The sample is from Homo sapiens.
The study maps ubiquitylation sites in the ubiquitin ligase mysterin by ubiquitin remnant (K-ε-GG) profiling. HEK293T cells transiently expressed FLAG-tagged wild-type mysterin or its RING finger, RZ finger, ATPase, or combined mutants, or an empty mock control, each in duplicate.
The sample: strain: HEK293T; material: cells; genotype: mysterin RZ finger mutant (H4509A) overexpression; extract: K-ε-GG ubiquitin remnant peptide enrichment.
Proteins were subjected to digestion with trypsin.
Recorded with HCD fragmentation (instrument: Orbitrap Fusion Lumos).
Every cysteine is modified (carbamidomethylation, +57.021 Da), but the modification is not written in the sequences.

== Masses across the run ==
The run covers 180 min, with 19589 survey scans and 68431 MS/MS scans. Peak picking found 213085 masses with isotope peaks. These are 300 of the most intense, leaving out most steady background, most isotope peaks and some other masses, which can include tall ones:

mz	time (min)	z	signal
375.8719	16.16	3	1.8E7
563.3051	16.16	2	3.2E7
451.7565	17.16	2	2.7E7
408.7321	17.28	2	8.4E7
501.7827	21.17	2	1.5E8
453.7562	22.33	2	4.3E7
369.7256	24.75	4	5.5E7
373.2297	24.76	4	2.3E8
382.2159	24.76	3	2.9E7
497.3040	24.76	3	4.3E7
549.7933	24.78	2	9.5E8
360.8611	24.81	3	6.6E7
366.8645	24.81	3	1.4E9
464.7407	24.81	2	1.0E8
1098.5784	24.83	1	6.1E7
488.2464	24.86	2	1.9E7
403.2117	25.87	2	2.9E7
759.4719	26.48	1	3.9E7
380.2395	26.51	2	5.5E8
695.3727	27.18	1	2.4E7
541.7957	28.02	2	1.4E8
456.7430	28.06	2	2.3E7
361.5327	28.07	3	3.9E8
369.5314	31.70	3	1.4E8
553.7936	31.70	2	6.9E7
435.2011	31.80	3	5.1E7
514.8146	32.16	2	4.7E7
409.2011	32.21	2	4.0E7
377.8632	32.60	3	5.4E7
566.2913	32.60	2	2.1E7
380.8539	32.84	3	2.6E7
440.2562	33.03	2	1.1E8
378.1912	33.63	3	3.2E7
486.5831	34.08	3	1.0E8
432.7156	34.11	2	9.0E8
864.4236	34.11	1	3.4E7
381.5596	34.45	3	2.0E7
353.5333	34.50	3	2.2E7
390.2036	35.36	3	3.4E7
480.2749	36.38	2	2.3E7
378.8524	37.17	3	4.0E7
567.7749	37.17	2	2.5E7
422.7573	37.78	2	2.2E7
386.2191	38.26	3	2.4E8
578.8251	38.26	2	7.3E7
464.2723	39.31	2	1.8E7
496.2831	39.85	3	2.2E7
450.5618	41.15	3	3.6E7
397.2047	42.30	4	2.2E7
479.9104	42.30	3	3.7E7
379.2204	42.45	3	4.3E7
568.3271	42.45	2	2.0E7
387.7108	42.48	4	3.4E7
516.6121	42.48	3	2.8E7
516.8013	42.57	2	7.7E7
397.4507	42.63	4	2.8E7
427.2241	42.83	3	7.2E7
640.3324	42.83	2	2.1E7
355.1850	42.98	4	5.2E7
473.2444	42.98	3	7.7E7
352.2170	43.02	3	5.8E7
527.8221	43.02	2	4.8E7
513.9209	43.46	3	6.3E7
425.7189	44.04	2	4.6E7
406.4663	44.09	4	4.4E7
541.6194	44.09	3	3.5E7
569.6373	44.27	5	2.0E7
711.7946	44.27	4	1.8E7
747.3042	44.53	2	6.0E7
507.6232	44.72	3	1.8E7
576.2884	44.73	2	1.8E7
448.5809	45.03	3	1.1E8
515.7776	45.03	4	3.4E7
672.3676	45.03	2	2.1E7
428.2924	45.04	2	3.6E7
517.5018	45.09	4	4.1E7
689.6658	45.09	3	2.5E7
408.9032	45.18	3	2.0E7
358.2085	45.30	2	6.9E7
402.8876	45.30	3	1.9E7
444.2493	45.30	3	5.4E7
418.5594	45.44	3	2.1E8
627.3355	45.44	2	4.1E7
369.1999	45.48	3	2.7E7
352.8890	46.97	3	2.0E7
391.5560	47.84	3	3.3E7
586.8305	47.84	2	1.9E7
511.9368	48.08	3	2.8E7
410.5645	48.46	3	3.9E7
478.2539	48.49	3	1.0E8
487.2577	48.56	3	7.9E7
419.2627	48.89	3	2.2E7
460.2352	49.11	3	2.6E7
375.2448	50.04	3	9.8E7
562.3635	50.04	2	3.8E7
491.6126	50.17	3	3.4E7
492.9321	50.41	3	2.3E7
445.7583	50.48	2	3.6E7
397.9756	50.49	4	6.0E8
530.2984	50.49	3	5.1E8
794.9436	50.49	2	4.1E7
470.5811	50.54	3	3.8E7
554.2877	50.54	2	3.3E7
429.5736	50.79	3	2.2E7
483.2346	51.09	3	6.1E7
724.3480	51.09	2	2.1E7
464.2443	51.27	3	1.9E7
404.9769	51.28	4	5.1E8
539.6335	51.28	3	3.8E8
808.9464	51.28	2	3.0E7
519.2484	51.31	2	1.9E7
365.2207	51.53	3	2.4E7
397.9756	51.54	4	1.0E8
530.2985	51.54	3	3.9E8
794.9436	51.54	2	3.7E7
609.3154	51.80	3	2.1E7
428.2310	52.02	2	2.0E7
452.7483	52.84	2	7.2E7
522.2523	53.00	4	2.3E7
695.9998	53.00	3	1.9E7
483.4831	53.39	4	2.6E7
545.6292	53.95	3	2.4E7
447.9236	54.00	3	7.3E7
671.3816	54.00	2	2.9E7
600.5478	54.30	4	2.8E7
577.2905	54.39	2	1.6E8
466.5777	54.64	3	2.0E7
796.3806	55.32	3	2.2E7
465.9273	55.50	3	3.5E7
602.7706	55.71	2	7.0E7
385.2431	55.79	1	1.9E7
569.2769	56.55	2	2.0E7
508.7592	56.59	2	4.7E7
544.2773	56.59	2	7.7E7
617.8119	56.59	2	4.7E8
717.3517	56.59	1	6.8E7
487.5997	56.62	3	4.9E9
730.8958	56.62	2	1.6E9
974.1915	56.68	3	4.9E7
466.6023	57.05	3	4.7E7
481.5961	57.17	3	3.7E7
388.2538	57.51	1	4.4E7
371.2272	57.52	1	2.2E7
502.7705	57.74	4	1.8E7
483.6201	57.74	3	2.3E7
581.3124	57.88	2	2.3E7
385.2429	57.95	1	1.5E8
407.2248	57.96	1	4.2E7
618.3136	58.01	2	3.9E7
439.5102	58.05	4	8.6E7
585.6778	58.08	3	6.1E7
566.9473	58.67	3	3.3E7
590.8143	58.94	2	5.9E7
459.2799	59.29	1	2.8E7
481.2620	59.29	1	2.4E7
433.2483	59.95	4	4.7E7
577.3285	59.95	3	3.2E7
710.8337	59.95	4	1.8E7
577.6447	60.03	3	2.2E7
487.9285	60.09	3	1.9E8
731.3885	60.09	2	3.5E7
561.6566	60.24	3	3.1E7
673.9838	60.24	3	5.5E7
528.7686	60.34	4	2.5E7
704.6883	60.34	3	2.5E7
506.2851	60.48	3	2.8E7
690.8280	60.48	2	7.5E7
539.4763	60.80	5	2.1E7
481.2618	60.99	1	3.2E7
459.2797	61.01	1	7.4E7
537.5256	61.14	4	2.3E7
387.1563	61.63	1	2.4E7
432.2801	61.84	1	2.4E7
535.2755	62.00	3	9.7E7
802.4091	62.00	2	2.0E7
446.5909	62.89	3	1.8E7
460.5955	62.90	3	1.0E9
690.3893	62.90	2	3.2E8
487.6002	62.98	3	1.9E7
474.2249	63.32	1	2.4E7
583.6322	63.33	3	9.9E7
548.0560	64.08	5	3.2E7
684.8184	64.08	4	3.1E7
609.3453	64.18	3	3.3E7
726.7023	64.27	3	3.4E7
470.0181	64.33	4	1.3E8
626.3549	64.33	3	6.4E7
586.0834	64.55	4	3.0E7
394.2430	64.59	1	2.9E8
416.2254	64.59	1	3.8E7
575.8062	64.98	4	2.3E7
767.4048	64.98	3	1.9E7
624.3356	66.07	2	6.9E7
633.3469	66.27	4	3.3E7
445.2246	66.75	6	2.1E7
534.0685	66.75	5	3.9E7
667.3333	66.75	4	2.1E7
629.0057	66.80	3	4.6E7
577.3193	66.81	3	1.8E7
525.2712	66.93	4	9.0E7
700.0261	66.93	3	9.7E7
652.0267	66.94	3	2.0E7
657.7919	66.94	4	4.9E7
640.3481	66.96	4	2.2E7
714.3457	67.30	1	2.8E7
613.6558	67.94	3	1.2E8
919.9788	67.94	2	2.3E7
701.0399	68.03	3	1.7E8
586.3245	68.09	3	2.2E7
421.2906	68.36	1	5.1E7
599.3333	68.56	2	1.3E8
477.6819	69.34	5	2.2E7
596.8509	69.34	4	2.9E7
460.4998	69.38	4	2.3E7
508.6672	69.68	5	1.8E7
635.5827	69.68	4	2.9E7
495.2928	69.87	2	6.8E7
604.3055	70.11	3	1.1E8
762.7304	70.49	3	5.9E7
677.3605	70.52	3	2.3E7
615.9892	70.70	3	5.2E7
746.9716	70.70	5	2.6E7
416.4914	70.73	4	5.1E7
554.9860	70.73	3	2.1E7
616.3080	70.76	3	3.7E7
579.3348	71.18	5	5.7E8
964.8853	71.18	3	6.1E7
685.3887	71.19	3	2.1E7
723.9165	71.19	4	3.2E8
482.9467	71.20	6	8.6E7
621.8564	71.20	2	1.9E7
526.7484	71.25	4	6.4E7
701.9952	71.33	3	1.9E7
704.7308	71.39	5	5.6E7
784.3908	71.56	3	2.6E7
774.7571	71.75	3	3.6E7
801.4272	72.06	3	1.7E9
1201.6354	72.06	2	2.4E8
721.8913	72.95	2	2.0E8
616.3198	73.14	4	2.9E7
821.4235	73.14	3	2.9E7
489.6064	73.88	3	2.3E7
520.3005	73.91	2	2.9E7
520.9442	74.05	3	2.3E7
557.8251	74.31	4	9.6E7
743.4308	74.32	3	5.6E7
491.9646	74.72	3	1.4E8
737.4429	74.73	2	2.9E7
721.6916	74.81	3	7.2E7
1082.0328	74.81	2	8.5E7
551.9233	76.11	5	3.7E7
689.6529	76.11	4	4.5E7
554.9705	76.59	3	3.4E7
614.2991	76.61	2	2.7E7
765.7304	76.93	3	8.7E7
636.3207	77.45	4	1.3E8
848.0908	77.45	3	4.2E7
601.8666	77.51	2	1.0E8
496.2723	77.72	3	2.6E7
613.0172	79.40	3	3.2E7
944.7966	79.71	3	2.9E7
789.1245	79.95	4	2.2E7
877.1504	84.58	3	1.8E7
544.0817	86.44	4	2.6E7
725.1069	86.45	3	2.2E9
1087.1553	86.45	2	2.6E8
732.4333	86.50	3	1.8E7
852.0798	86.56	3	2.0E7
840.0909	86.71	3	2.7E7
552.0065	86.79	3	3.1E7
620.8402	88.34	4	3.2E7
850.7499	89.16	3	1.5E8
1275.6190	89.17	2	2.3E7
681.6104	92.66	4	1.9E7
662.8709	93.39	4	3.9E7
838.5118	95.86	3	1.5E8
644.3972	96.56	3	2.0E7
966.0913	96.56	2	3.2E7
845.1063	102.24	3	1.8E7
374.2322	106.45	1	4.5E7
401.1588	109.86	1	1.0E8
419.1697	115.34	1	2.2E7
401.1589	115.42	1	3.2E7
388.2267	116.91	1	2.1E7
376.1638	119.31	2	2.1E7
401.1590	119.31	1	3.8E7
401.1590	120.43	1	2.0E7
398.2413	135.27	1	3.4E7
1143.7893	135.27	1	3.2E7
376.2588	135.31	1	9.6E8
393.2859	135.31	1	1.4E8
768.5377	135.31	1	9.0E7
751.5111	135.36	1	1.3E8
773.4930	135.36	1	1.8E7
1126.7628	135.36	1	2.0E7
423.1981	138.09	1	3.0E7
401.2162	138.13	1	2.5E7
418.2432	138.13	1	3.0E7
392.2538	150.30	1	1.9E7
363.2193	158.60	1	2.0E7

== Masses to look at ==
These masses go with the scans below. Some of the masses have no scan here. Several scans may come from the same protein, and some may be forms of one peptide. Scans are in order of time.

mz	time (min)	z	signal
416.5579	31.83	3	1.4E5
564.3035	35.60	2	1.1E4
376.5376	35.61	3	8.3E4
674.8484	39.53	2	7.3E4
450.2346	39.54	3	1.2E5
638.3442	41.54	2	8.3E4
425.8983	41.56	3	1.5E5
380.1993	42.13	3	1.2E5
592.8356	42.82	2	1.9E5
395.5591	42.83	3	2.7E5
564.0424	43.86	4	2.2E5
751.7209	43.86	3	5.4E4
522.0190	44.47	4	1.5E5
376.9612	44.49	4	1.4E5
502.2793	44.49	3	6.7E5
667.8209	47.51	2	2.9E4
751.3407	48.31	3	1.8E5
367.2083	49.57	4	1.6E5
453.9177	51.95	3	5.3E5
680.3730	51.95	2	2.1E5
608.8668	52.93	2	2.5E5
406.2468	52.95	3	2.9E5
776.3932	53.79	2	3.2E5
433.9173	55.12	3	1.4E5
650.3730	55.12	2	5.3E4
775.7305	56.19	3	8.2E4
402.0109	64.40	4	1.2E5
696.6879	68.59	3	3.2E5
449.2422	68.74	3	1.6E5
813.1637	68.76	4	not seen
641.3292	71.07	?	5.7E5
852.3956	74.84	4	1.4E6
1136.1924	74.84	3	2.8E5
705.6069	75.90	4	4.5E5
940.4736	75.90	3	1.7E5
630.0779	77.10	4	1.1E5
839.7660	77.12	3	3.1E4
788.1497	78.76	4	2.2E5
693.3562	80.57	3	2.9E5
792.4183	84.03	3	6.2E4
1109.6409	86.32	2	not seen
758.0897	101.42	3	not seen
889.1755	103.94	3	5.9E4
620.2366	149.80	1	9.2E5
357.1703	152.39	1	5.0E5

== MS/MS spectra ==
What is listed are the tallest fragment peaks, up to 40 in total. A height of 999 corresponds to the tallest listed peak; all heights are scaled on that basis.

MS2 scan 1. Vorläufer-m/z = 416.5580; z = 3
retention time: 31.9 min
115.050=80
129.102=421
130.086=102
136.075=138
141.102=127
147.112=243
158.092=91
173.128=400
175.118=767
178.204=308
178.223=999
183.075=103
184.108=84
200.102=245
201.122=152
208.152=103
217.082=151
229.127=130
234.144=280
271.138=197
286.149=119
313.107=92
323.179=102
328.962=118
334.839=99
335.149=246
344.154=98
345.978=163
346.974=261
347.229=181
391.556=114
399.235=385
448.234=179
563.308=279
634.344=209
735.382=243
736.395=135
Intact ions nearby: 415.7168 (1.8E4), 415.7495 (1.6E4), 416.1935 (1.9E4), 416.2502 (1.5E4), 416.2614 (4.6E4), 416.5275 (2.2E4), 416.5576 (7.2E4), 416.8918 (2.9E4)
Proposed peptide: AQAK(gg)TASELSK - almost certain
From: Outer dense fiber protein 2 (ODF2, Q5BJF6)
Matched peaks:
- y1 +K, 147.112
- y2 +S, 234.144
- y3 +L, 347.229
- y5 +SE, 563.308
- y6 +A, 634.344
- y7 +T, 735.382
- b2 +AQ, 200.102
- b3 +A, 271.138
- y1-H2O, 129.102
- y1-NH3, 130.086
- b2-NH3, 183.075

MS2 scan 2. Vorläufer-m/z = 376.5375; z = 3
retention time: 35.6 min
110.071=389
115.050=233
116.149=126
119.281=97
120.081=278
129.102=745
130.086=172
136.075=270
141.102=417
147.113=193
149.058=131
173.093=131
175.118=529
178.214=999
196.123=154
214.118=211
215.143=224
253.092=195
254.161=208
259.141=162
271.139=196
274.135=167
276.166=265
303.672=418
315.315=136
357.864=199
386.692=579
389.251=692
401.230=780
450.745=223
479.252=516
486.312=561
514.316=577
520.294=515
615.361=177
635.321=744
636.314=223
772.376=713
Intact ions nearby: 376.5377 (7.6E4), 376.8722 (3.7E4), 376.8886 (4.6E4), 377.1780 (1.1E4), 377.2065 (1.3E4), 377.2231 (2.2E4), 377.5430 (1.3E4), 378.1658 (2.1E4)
Proposed peptide: LK(gg)HDMLTR - almost certain
From: RAD50-interacting protein 1 (RINT1, Q6NUQ1)
Matched peaks:
- y1 +R, 175.118
- y2 +T, 276.166
- y3 +L, 389.251
- y4 +M, 520.294
- y5 +D, 635.321
- y6 +H, 772.376
- y6++, 386.692
- y2-NH3, 259.141
- H immonium, 110.071

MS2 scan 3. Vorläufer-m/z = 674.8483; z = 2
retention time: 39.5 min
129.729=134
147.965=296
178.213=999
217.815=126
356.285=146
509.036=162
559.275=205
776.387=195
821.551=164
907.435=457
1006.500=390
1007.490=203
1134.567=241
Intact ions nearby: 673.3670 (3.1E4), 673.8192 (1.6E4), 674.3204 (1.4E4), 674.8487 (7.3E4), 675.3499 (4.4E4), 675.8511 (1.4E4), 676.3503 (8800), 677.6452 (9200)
Proposed peptide: LTQVMK(gg)EETR - highly likely
From: RAD50-interacting protein 1 (RINT1, Q6NUQ1)
Matched peaks:
- y5, 776.387
- y6 +M, 907.435
- y7 +V, 1006.500
- y8 +Q, 1134.567
- y8-NH3++, 559.275

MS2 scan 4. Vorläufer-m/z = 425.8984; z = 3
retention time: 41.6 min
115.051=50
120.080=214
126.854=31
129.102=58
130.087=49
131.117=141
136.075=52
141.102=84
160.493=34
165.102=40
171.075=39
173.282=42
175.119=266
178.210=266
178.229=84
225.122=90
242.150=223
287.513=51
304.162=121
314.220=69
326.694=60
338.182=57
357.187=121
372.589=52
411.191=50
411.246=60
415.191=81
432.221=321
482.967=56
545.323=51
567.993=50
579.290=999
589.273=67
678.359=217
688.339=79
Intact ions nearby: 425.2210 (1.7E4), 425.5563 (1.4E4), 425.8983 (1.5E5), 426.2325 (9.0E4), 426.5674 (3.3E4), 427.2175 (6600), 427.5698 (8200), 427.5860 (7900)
Proposed peptide: LQNK(gg)VFQER - almost certain
From: UBX domain-containing protein 6 (UBXN6, Q9BZV1)
Matched peaks:
- y1 +R, 175.119
- y2 +E, 304.162
- y3 +Q, 432.221
- y4 +F, 579.290
- y5 +V, 678.359
- b2 +LQ, 242.150
- y3-NH3, 415.191
- b2-NH3, 225.122
- b3-H2O, 338.182
- int NK(gg), 357.187
- F immonium, 120.080

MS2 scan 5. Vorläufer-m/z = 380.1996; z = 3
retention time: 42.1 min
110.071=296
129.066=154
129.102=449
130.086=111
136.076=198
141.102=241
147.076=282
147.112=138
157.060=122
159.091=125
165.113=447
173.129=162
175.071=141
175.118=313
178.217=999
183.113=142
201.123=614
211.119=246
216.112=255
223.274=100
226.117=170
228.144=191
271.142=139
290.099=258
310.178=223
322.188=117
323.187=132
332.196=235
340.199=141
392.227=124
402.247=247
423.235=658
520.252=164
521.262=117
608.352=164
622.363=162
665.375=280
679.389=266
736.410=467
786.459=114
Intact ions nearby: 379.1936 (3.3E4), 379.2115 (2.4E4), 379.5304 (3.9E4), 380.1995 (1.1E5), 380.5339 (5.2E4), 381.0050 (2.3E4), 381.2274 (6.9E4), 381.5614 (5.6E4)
Proposed peptide: SSDIAK(gg)TFR - almost certain
From: Plastin-3 (PLS3, P13797)
Matched peaks:
- y1 +R, 175.118
- y2 +F, 322.188
- y3 +T, 423.235
- y4 +K(gg), 665.375
- y5 +A, 736.410
- b2 +SS, 175.071
- b3 +D, 290.099
- b2-H2O, 157.060
- a2, 147.076

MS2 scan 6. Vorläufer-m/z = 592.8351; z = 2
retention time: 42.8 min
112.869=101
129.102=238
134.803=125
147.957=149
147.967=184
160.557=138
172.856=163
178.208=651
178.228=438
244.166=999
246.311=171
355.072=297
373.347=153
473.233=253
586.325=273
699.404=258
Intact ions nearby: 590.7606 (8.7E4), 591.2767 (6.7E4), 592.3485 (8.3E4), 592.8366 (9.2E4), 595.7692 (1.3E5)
Proposed peptide: GVSK(gg)IIGGDPK - highly likely
From: WD repeat-containing protein 1 (WDR1, O75083)
Matched peaks:
- y2 +PK, 244.166
- y5 +GGD, 473.233
- y6 +I, 586.325
- y7 +I, 699.404
- a2, 129.102

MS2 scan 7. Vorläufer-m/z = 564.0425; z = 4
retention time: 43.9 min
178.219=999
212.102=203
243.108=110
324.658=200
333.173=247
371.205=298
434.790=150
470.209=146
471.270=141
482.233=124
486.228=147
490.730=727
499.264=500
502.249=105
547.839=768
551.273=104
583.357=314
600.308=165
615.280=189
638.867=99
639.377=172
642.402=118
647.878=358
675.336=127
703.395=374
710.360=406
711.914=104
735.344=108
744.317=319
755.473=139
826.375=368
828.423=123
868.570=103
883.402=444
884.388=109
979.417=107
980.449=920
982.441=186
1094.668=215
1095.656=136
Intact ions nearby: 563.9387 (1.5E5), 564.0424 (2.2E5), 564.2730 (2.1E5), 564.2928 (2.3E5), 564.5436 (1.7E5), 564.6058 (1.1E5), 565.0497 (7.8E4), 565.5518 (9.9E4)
Proposed peptide: KNQDEESQEAPELLK(gg)RPK - more likely than not; KNQDEESQEAPELLKRPK(gg) - less likely
From: ATP-binding cassette sub-family F member 1 (ABCF1, Q8NE71)
Matched peaks (top candidate):
- y4, 642.402
- y6 +LL, 868.570
- y6++, 434.790
- y8 +PE, 1094.668
- y8++, 547.839
- y9++ +A, 583.357
- y10++ +E, 647.878
- y11++ +Q, 711.914
- b3 +KNQ, 371.205
- b4 +D, 486.228
- b5 +E, 615.280
- b6 +E, 744.317
- y10-H2O++, 638.867
- y11-NH3++, 703.395

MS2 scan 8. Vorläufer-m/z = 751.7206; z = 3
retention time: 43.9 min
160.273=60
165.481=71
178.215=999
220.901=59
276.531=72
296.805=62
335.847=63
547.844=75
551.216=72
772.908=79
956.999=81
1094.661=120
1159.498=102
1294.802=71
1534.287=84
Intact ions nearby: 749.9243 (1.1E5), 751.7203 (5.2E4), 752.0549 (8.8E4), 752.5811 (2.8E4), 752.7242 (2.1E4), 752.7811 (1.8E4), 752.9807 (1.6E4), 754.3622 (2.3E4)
Proposed peptide: KNQDEESQEAPELLK(gg)RPK - about even
From: ATP-binding cassette sub-family F member 1 (ABCF1, Q8NE71), if the peptide is right
Matched peaks:
- y8, 1094.661
- y8++, 547.844
- b10, 1159.498

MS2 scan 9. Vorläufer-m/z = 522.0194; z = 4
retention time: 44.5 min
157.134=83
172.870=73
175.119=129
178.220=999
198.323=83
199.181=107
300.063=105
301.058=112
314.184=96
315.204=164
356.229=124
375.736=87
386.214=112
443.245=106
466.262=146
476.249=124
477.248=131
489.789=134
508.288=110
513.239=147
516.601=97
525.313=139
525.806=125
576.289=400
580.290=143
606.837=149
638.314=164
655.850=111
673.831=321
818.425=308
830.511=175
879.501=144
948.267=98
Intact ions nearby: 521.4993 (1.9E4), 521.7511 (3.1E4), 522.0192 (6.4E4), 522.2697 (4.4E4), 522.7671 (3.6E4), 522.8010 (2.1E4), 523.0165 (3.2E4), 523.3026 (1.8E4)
Proposed peptide: K(gg)LENCNYAVELGKHPAK - highly likely
From: Plastin-3 (PLS3, P13797)
Matched peaks:
- y3 +PAK, 315.204
- y7++, 375.736
- y8 +E, 879.501
- y9++ +V, 489.789
- y10++ +A, 525.313
- y11++ +Y, 606.837
- b2 +K(gg)L, 356.229

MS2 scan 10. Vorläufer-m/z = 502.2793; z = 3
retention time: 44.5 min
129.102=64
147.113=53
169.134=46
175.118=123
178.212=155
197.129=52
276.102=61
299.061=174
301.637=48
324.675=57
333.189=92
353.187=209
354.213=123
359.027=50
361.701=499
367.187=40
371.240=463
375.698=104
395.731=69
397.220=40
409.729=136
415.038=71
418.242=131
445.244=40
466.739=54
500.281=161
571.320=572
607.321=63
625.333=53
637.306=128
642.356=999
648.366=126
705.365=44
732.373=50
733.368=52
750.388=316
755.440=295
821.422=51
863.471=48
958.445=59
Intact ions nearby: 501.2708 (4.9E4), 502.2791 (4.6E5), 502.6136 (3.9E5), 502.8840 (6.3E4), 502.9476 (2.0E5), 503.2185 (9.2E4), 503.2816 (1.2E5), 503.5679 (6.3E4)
Proposed peptide: HK(gg)EQLLAAEPVR - almost certain
From: UBX domain-containing protein 6 (UBXN6, Q9BZV1)
Matched peaks:
- y1 +R, 175.118
- y3 +PV, 371.240
- y4 +E, 500.281
- y5 +A, 571.320
- y6 +A, 642.356
- y7 +L, 755.440
- b4, 637.306
- b5 +L, 750.388
- b5++, 375.698
- b6 +L, 863.471
- y3-NH3, 354.213
- y6-NH3, 625.333
- b5-H2O, 732.373
- b5-NH3, 733.368
- b5-NH3++, 367.187
- b10-H2O++, 607.321
- int PV-CO, 169.134
- int PV, 197.129

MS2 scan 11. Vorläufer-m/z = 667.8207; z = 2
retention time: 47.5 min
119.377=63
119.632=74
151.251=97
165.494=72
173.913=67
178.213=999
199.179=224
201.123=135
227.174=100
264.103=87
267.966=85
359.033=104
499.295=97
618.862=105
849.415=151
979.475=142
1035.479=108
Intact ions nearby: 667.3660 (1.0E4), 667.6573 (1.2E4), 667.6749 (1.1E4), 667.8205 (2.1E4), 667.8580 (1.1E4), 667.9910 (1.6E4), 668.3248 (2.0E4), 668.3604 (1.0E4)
Proposed peptide: DIAWTEDSK(gg)R - about even
From: WD repeat-containing protein 1 (WDR1, O75083), if the peptide is right
Matched peaks:
- y6, 849.415
- y7 +W, 1035.479
- a2, 201.123

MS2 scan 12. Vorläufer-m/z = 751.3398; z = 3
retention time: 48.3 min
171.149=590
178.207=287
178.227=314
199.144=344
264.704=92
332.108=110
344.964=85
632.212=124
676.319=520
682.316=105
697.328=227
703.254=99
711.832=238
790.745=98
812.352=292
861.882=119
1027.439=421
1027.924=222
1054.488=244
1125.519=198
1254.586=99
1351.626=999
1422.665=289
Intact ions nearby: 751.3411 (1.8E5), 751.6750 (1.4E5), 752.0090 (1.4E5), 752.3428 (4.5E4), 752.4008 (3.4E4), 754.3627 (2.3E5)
Proposed peptide: VVTDDDGQAPEAK(gg)DGSSFSGR - highly likely
From: Adipocyte plasma membrane-associated protein (APMAP, Q9HDC9)
Matched peaks:
- y7, 697.328
- y8 +D, 812.352
- y9 +K(gg), 1054.488
- y10 +A, 1125.519
- y11 +E, 1254.586
- y12 +P, 1351.626
- y12++, 676.319
- y13 +A, 1422.665
- y13++, 711.832
- y16++ +DGQ, 861.882
- y19++ +TDD, 1027.439
- b2 +VV, 199.144
- a2, 171.149
- int TDD, 332.108

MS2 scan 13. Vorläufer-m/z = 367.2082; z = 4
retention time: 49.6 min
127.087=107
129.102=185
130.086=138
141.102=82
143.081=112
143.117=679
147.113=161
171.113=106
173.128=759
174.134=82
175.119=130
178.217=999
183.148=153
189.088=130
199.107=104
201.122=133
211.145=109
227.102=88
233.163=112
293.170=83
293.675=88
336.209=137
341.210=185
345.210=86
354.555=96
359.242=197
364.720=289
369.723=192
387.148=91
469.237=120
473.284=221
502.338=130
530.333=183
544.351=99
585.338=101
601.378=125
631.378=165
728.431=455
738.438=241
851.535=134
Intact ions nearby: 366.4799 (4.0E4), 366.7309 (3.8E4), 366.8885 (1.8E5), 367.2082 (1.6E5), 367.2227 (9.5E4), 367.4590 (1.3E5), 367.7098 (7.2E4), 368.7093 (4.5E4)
Proposed peptide: STTDPLIHK(gg)IAR - almost certain
From: G protein-coupled receptor associated sorting protein 3 (GPRASP3, Q6PI77)
Matched peaks:
- y1 +R, 175.119
- y3 +IA, 359.242
- y4 +K(gg), 601.378
- y5 +H, 738.438
- y5++, 369.723
- y8+++ +PLI, 354.555
- b2 +ST, 189.088
- b4-H2O, 387.148

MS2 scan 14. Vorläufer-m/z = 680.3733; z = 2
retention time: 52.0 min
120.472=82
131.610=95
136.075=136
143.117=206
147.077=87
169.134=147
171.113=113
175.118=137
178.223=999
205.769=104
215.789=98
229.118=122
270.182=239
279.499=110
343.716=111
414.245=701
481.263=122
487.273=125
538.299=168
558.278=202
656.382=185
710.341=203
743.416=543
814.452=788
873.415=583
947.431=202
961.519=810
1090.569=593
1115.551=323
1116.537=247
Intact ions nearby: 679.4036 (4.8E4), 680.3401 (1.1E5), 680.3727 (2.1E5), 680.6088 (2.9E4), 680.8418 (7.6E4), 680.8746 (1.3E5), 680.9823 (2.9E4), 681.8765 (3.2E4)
Proposed peptide: GIVEFASK(gg)PAAR - almost certain
From: Splicing factor, proline- and glutamine-rich (SFPQ, P23246)
Matched peaks:
- y1 +R, 175.118
- y4 +PAA, 414.245
- y5 +K(gg), 656.382
- y6 +S, 743.416
- y7 +A, 814.452
- y8 +F, 961.519
- y8++, 481.263
- y9 +E, 1090.569
- b2 +GI, 171.113
- b3 +V, 270.182
- a2, 143.117
- int VE, 229.118

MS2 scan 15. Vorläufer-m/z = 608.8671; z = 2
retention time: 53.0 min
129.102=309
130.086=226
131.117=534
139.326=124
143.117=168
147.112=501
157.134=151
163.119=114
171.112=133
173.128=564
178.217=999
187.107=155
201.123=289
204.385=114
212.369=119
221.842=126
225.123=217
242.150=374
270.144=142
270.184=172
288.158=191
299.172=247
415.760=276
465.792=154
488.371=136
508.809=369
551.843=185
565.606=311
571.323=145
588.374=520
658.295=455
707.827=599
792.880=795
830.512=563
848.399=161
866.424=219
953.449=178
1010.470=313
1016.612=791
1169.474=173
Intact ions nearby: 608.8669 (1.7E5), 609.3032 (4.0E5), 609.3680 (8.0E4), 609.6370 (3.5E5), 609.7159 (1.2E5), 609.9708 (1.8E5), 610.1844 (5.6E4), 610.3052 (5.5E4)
Proposed peptide: SLSVK(gg)AASVLK - almost certain
From: Protein kinase C iota type (PRKCI, P41743)
Matched peaks:
- y1 +K, 147.112
- y6, 588.374
- y7 +K(gg), 830.512
- y7++, 415.760
- y9 +SV, 1016.612
- y9++, 508.809
- b2 +SL, 201.123
- b3 +S, 288.158
- y1-H2O, 129.102
- y1-NH3, 130.086
- b3-H2O, 270.144
- a2, 173.128

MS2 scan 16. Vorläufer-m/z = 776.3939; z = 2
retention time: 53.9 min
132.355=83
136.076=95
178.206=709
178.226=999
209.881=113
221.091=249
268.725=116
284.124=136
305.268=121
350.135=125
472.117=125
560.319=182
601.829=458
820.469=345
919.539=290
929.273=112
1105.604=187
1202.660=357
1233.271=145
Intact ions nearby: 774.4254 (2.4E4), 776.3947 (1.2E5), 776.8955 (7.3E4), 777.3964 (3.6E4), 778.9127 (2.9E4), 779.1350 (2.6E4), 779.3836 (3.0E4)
Proposed peptide: YGEPGEVFINK(gg)GK - highly likely
From: Splicing factor, proline- and glutamine-rich (SFPQ, P23246)
Matched peaks:
- y4, 560.319
- y6 +FI, 820.469
- y7 +V, 919.539
- y9 +GE, 1105.604
- y10 +P, 1202.660
- y10++, 601.829
- b2 +YG, 221.091
- b3 +E, 350.135
- int GEP, 284.124
- Y immonium, 136.076

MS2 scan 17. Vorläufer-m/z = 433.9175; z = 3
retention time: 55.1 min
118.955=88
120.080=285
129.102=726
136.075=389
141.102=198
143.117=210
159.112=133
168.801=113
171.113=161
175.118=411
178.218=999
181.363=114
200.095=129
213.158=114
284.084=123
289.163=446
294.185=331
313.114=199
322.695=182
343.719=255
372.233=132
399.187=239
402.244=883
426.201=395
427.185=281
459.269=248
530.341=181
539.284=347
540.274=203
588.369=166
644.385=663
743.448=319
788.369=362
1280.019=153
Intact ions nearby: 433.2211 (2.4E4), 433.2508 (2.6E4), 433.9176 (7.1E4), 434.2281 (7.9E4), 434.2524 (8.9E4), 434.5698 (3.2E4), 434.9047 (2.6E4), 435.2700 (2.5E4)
Proposed peptide: QSDLLVK(gg)LNR - almost certain
From: Exosome complex component RRP45 (EXOSC9, Q06265)
Matched peaks:
- y1 +R, 175.118
- y2 +N, 289.163
- y3 +L, 402.244
- y4 +K(gg), 644.385
- y4++, 322.695
- y5 +V, 743.448
- y5++, 372.233
- b3-H2O, 313.114
- b4-H2O, 426.201
- b4-NH3, 427.185
- b5-H2O, 539.284
- b5-NH3, 540.274
- int LV, 213.158

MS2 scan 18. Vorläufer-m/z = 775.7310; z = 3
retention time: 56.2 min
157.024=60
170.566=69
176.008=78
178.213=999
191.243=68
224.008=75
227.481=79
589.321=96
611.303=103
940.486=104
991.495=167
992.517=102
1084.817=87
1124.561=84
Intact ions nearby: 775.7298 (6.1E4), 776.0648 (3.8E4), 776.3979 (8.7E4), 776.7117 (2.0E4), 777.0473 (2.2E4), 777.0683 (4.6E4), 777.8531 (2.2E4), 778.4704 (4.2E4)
Proposed peptide: FGLESHAHTIQICK(gg)LSGGQK - about even
From: ATP-binding cassette sub-family F member 1 (ABCF1, Q8NE71), if the peptide is right
Matched peaks:
- y6, 589.321
- y8 +CK(gg), 991.495
- b11++, 611.303

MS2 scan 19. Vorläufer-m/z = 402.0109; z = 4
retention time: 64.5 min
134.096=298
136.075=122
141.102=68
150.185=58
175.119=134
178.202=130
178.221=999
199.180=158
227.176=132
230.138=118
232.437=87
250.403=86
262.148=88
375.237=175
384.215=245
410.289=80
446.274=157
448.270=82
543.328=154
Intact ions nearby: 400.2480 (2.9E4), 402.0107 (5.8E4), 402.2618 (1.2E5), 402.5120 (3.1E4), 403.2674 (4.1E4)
Proposed peptide: LLALK(gg)KPALPALSR - about even; LLALKK(gg)PALPALSR - about even
From: Mitochondrial fission regulator 1-like (MTFR1L, Q9H019)
Matched peaks (top candidate):
- y1 +R, 175.119
- y2 +S, 262.148
- y3 +L, 375.237
- y4 +A, 446.274
- y5 +P, 543.328
- b2 +LL, 227.176
- a2, 199.180

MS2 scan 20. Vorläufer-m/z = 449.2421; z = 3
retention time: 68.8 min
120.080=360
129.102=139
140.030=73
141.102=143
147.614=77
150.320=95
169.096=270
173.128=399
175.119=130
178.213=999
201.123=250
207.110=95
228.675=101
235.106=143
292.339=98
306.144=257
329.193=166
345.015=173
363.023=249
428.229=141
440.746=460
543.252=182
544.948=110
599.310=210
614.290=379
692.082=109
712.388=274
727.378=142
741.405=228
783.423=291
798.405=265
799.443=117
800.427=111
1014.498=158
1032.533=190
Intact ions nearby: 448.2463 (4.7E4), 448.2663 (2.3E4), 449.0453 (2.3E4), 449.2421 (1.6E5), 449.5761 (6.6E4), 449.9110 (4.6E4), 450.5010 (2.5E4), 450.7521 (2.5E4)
Proposed peptide: LSLSFALADGSHK - almost certain
From: 2',5'-phosphodiesterase 12 (PDE12, Q6L8Q7)
Matched peaks:
- y4, 428.229
- y5 +D, 543.252
- y6 +A, 614.290
- y7 +L, 727.378
- y8 +A, 798.405
- b2 +LS, 201.123
- y1-H2O, 129.102
- y10-H2O, 1014.498
- a2, 173.128
- int SFA, 306.144
- F immonium, 120.080

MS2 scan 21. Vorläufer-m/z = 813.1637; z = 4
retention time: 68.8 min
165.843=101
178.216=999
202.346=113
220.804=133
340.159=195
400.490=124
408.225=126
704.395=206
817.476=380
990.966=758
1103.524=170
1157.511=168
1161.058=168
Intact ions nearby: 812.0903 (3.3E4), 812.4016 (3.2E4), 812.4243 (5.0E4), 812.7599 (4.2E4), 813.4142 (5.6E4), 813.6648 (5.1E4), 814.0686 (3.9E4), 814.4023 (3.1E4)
Proposed peptide: AVQELHLSCGYTHQDLQPQNILIDSK(gg)K - about even; AVQELHLSCGYTHQDLQPQNILIDSKK(gg) - less likely
From: 2-5A-dependent ribonuclease (RNASEL, Q05823), if the peptide is right
Matched peaks (top candidate):
- y5, 704.395
- y6 +L, 817.476
- b17++, 990.966
- b19++ +PQ, 1103.524
- int PQN, 340.159

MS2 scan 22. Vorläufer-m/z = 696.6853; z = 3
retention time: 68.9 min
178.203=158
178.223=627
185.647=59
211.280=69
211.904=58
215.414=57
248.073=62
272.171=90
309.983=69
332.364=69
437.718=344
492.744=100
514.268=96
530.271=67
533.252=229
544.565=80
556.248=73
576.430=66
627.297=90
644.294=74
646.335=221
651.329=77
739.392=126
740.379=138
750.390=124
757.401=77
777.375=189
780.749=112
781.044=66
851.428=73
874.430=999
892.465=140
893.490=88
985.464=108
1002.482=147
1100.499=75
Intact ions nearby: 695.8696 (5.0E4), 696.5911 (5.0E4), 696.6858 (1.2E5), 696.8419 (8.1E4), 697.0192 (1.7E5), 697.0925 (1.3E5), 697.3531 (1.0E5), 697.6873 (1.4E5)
Proposed peptide: QAMK(gg)AILTDQPMICTPR - highly likely
From: Retinol dehydrogenase 10 (RDH10, Q8IZV5)
Matched peaks:
- y2 +PR, 272.171
- y4 +CT, 533.252
- y5 +I, 646.335
- y6 +M, 777.375
- y7 +P, 874.430
- y7++, 437.718
- y8 +Q, 1002.482
- b6, 757.401
- y8-NH3, 985.464
- y8-H2O++, 492.744
- y9-NH3, 1100.499
- b4-NH3, 556.248
- b5-NH3, 627.297
- b6-H2O, 739.392
- b6-NH3, 740.379

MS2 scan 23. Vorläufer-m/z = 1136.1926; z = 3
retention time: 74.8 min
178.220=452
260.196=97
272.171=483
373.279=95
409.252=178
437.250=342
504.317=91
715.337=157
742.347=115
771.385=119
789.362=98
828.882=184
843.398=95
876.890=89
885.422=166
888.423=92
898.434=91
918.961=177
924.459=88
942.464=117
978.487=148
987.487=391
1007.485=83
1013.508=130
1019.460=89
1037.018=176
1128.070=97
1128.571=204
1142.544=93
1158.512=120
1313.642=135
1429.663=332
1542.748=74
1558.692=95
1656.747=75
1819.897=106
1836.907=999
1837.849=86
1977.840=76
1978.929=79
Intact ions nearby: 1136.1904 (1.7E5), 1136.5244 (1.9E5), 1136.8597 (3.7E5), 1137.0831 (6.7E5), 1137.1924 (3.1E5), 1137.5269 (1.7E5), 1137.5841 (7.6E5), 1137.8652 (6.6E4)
Proposed peptide: AYHEQLTVAEITNACFEPANQMVK(gg)CDPR - highly likely
From: Tubulin alpha-1C chain (TUBA1C, Q9BQE3)
Matched peaks:
- y2 +PR, 272.171
- y5 +K(gg)CD, 789.362
- y6 +V, 888.423
- y7 +M, 1019.460
- y11, 1429.663
- y11++, 715.337
- y12 +E, 1558.692
- b6, 742.347
- b7 +T, 843.398
- b8 +V, 942.464
- b9 +A, 1013.508
- b10 +E, 1142.544
- b14++, 771.385
- b8-H2O, 924.459

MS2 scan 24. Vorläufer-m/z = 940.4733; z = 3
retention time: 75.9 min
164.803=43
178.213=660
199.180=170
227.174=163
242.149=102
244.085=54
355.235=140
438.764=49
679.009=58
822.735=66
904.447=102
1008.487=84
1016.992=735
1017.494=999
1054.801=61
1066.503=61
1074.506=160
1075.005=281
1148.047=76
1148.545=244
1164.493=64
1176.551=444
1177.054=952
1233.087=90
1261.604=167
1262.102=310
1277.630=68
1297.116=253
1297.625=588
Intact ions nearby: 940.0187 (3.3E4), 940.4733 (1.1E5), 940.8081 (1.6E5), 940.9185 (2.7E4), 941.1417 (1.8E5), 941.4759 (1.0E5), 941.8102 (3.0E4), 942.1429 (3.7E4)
Proposed peptide: ILAGLGFDPEMQNRPTQK(gg)FSGGWR - highly likely
From: ATP-binding cassette sub-family F member 1 (ABCF1, Q8NE71)
Matched peaks:
- y10, 1277.630
- y16++, 1016.992
- y17++ +D, 1074.506
- y18++ +F, 1148.047
- y19++ +G, 1176.551
- y20++ +L, 1233.087
- y21++ +G, 1261.604
- y22++ +A, 1297.116
- b2 +IL, 227.174
- b4 +AG, 355.235
- y16-NH3++, 1008.487
- a2, 199.180
- int LAG, 242.149
- y16++ isotope, 1017.494
- y17++ isotope, 1075.005
- y19++ isotope, 1177.054
- y21++ isotope, 1262.102
- y22++ isotope, 1297.625

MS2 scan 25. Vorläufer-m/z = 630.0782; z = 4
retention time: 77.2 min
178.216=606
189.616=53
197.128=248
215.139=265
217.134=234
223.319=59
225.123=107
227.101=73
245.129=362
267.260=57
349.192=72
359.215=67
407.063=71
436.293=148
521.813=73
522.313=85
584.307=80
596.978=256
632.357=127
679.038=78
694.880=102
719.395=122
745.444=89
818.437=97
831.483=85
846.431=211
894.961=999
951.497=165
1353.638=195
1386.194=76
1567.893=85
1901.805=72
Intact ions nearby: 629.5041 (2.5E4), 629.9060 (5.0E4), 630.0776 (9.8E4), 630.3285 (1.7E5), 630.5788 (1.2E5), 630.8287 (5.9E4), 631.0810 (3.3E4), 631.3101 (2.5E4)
Proposed peptide: EIEPFLPPLKPDYCVK(gg)QAMK - highly likely
From: Retinol dehydrogenase 10 (RDH10, Q8IZV5)
Matched peaks:
- y3 +AMK, 349.192
- y5 +K(gg)Q, 719.395
- y10, 1353.638
- y13++ +PLK, 846.431
- y14++ +P, 894.961
- y14+++, 596.978
- y15++ +L, 951.497
- b2-H2O, 225.123
- a2, 215.139
- int PF-CO, 217.134
- int EP, 227.101
- int PF, 245.129
- int PPLK, 436.293

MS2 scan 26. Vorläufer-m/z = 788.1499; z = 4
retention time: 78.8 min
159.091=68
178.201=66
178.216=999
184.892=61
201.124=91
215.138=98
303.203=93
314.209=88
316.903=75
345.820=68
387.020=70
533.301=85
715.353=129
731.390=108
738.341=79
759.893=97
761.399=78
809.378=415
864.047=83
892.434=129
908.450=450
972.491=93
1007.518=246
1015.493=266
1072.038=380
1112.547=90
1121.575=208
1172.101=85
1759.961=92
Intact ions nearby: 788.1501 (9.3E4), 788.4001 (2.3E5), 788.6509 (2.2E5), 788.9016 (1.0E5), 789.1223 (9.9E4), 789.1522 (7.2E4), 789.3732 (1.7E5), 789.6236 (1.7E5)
Proposed peptide: unknown

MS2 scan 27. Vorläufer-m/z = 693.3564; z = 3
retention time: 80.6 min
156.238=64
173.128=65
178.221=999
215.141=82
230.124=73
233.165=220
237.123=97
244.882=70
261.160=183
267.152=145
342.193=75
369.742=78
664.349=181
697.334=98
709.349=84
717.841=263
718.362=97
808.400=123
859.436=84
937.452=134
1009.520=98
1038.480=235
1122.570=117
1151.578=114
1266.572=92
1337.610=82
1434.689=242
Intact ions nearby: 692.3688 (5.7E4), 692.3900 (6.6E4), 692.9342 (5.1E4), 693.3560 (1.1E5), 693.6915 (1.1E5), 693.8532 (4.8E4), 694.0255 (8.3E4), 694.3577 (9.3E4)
Proposed peptide: LFVGNLPADITEDEFK(gg)R - almost certain
From: Splicing factor, proline- and glutamine-rich (SFPQ, P23246)
Matched peaks:
- y5, 808.400
- y6 +E, 937.452
- y7 +T, 1038.480
- y8 +I, 1151.578
- y9 +D, 1266.572
- y10 +A, 1337.610
- y11 +P, 1434.689
- y11++, 717.841
- b2 +LF, 261.160
- a2, 233.165

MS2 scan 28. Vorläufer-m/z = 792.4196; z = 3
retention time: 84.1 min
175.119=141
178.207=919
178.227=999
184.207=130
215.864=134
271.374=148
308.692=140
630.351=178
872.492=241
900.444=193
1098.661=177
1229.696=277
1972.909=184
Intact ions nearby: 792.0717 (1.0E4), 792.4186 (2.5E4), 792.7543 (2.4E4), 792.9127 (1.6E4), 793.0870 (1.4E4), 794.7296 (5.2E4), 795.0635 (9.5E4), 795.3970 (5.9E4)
Proposed peptide: EICTIQSSGGIMLLK(gg)DQVLR - highly likely
From: Exosome complex component RRP45 (EXOSC9, Q06265)
Matched peaks:
- y1 +R, 175.119
- y5, 630.351
- y6 +K(gg), 872.492
- y8 +LL, 1098.661
- y9 +M, 1229.696

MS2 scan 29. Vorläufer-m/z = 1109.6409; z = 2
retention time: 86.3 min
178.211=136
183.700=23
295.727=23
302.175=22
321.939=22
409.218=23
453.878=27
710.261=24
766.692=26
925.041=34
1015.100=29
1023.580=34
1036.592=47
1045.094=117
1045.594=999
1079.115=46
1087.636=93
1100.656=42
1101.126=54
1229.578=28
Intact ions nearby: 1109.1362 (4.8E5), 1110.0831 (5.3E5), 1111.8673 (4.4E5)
Proposed peptide: no confident match

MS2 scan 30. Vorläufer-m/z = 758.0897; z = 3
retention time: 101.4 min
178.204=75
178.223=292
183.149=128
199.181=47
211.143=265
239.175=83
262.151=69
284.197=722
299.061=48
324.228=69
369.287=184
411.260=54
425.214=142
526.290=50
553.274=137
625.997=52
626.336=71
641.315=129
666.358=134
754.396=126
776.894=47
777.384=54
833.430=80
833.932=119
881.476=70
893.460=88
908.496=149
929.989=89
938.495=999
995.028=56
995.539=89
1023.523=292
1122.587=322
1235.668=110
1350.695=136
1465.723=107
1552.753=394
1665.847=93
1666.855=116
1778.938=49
Proposed peptide: LGLIPLISDDIVDK(gg)LQYSR - almost certain
From: DNA-directed RNA polymerase II subunit RPB3 (POLR2C, P19387)
Matched peaks:
- y2 +SR, 262.151
- y3 +Y, 425.214
- y4 +Q, 553.274
- y5 +L, 666.358
- y6 +K(gg), 908.496
- y7 +D, 1023.523
- y8 +V, 1122.587
- y9 +I, 1235.668
- y10 +D, 1350.695
- y11 +D, 1465.723
- y12 +S, 1552.753
- y12++, 776.894
- y13 +I, 1665.847
- y13++, 833.430
- y14 +L, 1778.938
- y15++ +P, 938.495
- y16++ +I, 995.028
- b3 +LGL, 284.197
- y15-NH3++, 929.989
- int IP-CO, 183.149
- int IP, 211.143
- int LIP, 324.228
- int PLIS, 411.260
- int PLISD, 526.290
- int PLISDD, 641.315
- y13++ isotope, 833.932
- y13 isotope, 1666.855

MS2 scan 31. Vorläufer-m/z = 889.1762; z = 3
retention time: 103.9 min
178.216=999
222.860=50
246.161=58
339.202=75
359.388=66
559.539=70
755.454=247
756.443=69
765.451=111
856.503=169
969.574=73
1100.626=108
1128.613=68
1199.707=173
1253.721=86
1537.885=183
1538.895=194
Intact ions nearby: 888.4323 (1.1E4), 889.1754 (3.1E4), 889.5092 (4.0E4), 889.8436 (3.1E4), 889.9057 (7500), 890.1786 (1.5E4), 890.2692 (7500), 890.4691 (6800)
Proposed peptide: YSLPASPSVILPIQVMLTPLQK(gg)R - highly likely
From: RAD50-interacting protein 1 (RINT1, Q6NUQ1)
Matched peaks:
- y5, 755.454
- y6 +T, 856.503
- y7 +L, 969.574
- y8 +M, 1100.626
- y9 +V, 1199.707
- y12 +PIQ, 1537.885
- b11, 1128.613
- int PIQ, 339.202
- y12 isotope, 1538.895

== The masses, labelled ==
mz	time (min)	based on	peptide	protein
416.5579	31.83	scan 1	AQAK(gg)TASELSK	ODF2
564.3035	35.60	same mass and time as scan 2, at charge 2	LK(gg)HDMLTR	RINT1
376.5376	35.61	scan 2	LK(gg)HDMLTR	RINT1
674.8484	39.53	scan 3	LTQVMK(gg)EETR	RINT1
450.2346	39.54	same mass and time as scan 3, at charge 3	LTQVMK(gg)EETR	RINT1
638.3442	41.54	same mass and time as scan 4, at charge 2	LQNK(gg)VFQER	UBXN6
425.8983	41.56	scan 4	LQNK(gg)VFQER	UBXN6
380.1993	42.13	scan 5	SSDIAK(gg)TFR	PLS3
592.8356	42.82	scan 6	GVSK(gg)IIGGDPK	WDR1
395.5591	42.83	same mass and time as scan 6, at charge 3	GVSK(gg)IIGGDPK	WDR1
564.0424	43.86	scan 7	KNQDEESQEAPELLK(gg)RPK (site uncertain)	ABCF1
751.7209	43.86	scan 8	KNQDEESQEAPELLK(gg)RPK (uncertain)	ABCF1, if the peptide is right
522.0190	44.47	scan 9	K(gg)LENCNYAVELGKHPAK	PLS3
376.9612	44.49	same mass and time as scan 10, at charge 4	HK(gg)EQLLAAEPVR	UBXN6
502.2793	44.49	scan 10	HK(gg)EQLLAAEPVR	UBXN6
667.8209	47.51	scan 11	DIAWTEDSK(gg)R (uncertain)	WDR1, if the peptide is right
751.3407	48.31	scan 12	VVTDDDGQAPEAK(gg)DGSSFSGR	APMAP
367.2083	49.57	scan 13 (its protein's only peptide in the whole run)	STTDPLIHK(gg)IAR	GPRASP3 (rests on one peptide)
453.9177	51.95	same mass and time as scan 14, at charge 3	GIVEFASK(gg)PAAR	SFPQ
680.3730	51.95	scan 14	GIVEFASK(gg)PAAR	SFPQ
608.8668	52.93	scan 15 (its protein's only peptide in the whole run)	SLSVK(gg)AASVLK	PRKCI (rests on one peptide)
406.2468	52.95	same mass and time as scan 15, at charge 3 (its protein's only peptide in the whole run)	SLSVK(gg)AASVLK	PRKCI (rests on one peptide)
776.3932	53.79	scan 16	YGEPGEVFINK(gg)GK	SFPQ
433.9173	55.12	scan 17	QSDLLVK(gg)LNR	EXOSC9
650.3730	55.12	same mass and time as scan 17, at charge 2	QSDLLVK(gg)LNR	EXOSC9
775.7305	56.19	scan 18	FGLESHAHTIQICK(gg)LSGGQK (uncertain)	ABCF1, if the peptide is right
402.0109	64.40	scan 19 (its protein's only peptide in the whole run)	LLALK(gg)KPALPALSR (site uncertain)	MTFR1L (rests on one peptide)
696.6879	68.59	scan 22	QAMK(gg)AILTDQPMICTPR	RDH10
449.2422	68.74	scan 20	LSLSFALADGSHK	PDE12
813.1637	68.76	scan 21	AVQELHLSCGYTHQDLQPQNILIDSK(gg)K (only a guess)	RNASEL, if the peptide is right
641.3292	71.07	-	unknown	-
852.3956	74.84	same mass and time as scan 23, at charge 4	AYHEQLTVAEITNACFEPANQMVK(gg)CDPR	TUBA1C
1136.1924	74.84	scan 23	AYHEQLTVAEITNACFEPANQMVK(gg)CDPR	TUBA1C
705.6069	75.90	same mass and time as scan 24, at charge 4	ILAGLGFDPEMQNRPTQK(gg)FSGGWR	ABCF1
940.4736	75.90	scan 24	ILAGLGFDPEMQNRPTQK(gg)FSGGWR	ABCF1
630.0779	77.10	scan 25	EIEPFLPPLKPDYCVK(gg)QAMK	RDH10
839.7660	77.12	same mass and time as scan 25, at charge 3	EIEPFLPPLKPDYCVK(gg)QAMK	RDH10
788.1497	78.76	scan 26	unknown	-
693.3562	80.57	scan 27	LFVGNLPADITEDEFK(gg)R	SFPQ
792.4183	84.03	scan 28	EICTIQSSGGIMLLK(gg)DQVLR	EXOSC9
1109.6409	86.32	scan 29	unknown	-
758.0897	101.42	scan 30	LGLIPLISDDIVDK(gg)LQYSR	POLR2C
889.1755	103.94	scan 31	YSLPASPSVILPIQVMLTPLQK(gg)R	RINT1
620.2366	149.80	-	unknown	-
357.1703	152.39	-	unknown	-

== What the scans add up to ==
- Scans 2, 3 and 31: 3 peptides of RAD50-interacting protein 1 (RINT1, Q6NUQ1). These scans cover residues 294-316, 520-529 and 602-609 of its 792 residues.
- Scans 4 and 10: 2 peptides of UBX domain-containing protein 6 (UBXN6, Q9BZV1). These scans cover residues 199-207 and 256-267 of its 441 residues.
- Scans 5 and 9: 2 peptides of Plastin-3 (PLS3, P13797). These scans cover residues 86-94 and 459-475 of its 630 residues.
- Scans 7 and 24: 2 peptides of ATP-binding cassette sub-family F member 1 (ABCF1, Q8NE71). These scans cover residues 434-457 and 589-606 of its 845 residues. Scans 8 and 18 may belong here too.
- Scans 14, 16 and 27: 3 peptides of Splicing factor, proline- and glutamine-rich (SFPQ, P23246). These scans cover residues 299-315, 320-332 and 414-425 of its 707 residues.
- Scans 17 and 28: 2 peptides of Exosome complex component RRP45 (EXOSC9, Q06265). These scans cover residues 95-104 and 230-249 of its 439 residues.
- Scans 22 and 25: 2 peptides of Retinol dehydrogenase 10 (RDH10, Q8IZV5). These scans cover residues 259-291 of its 341 residues.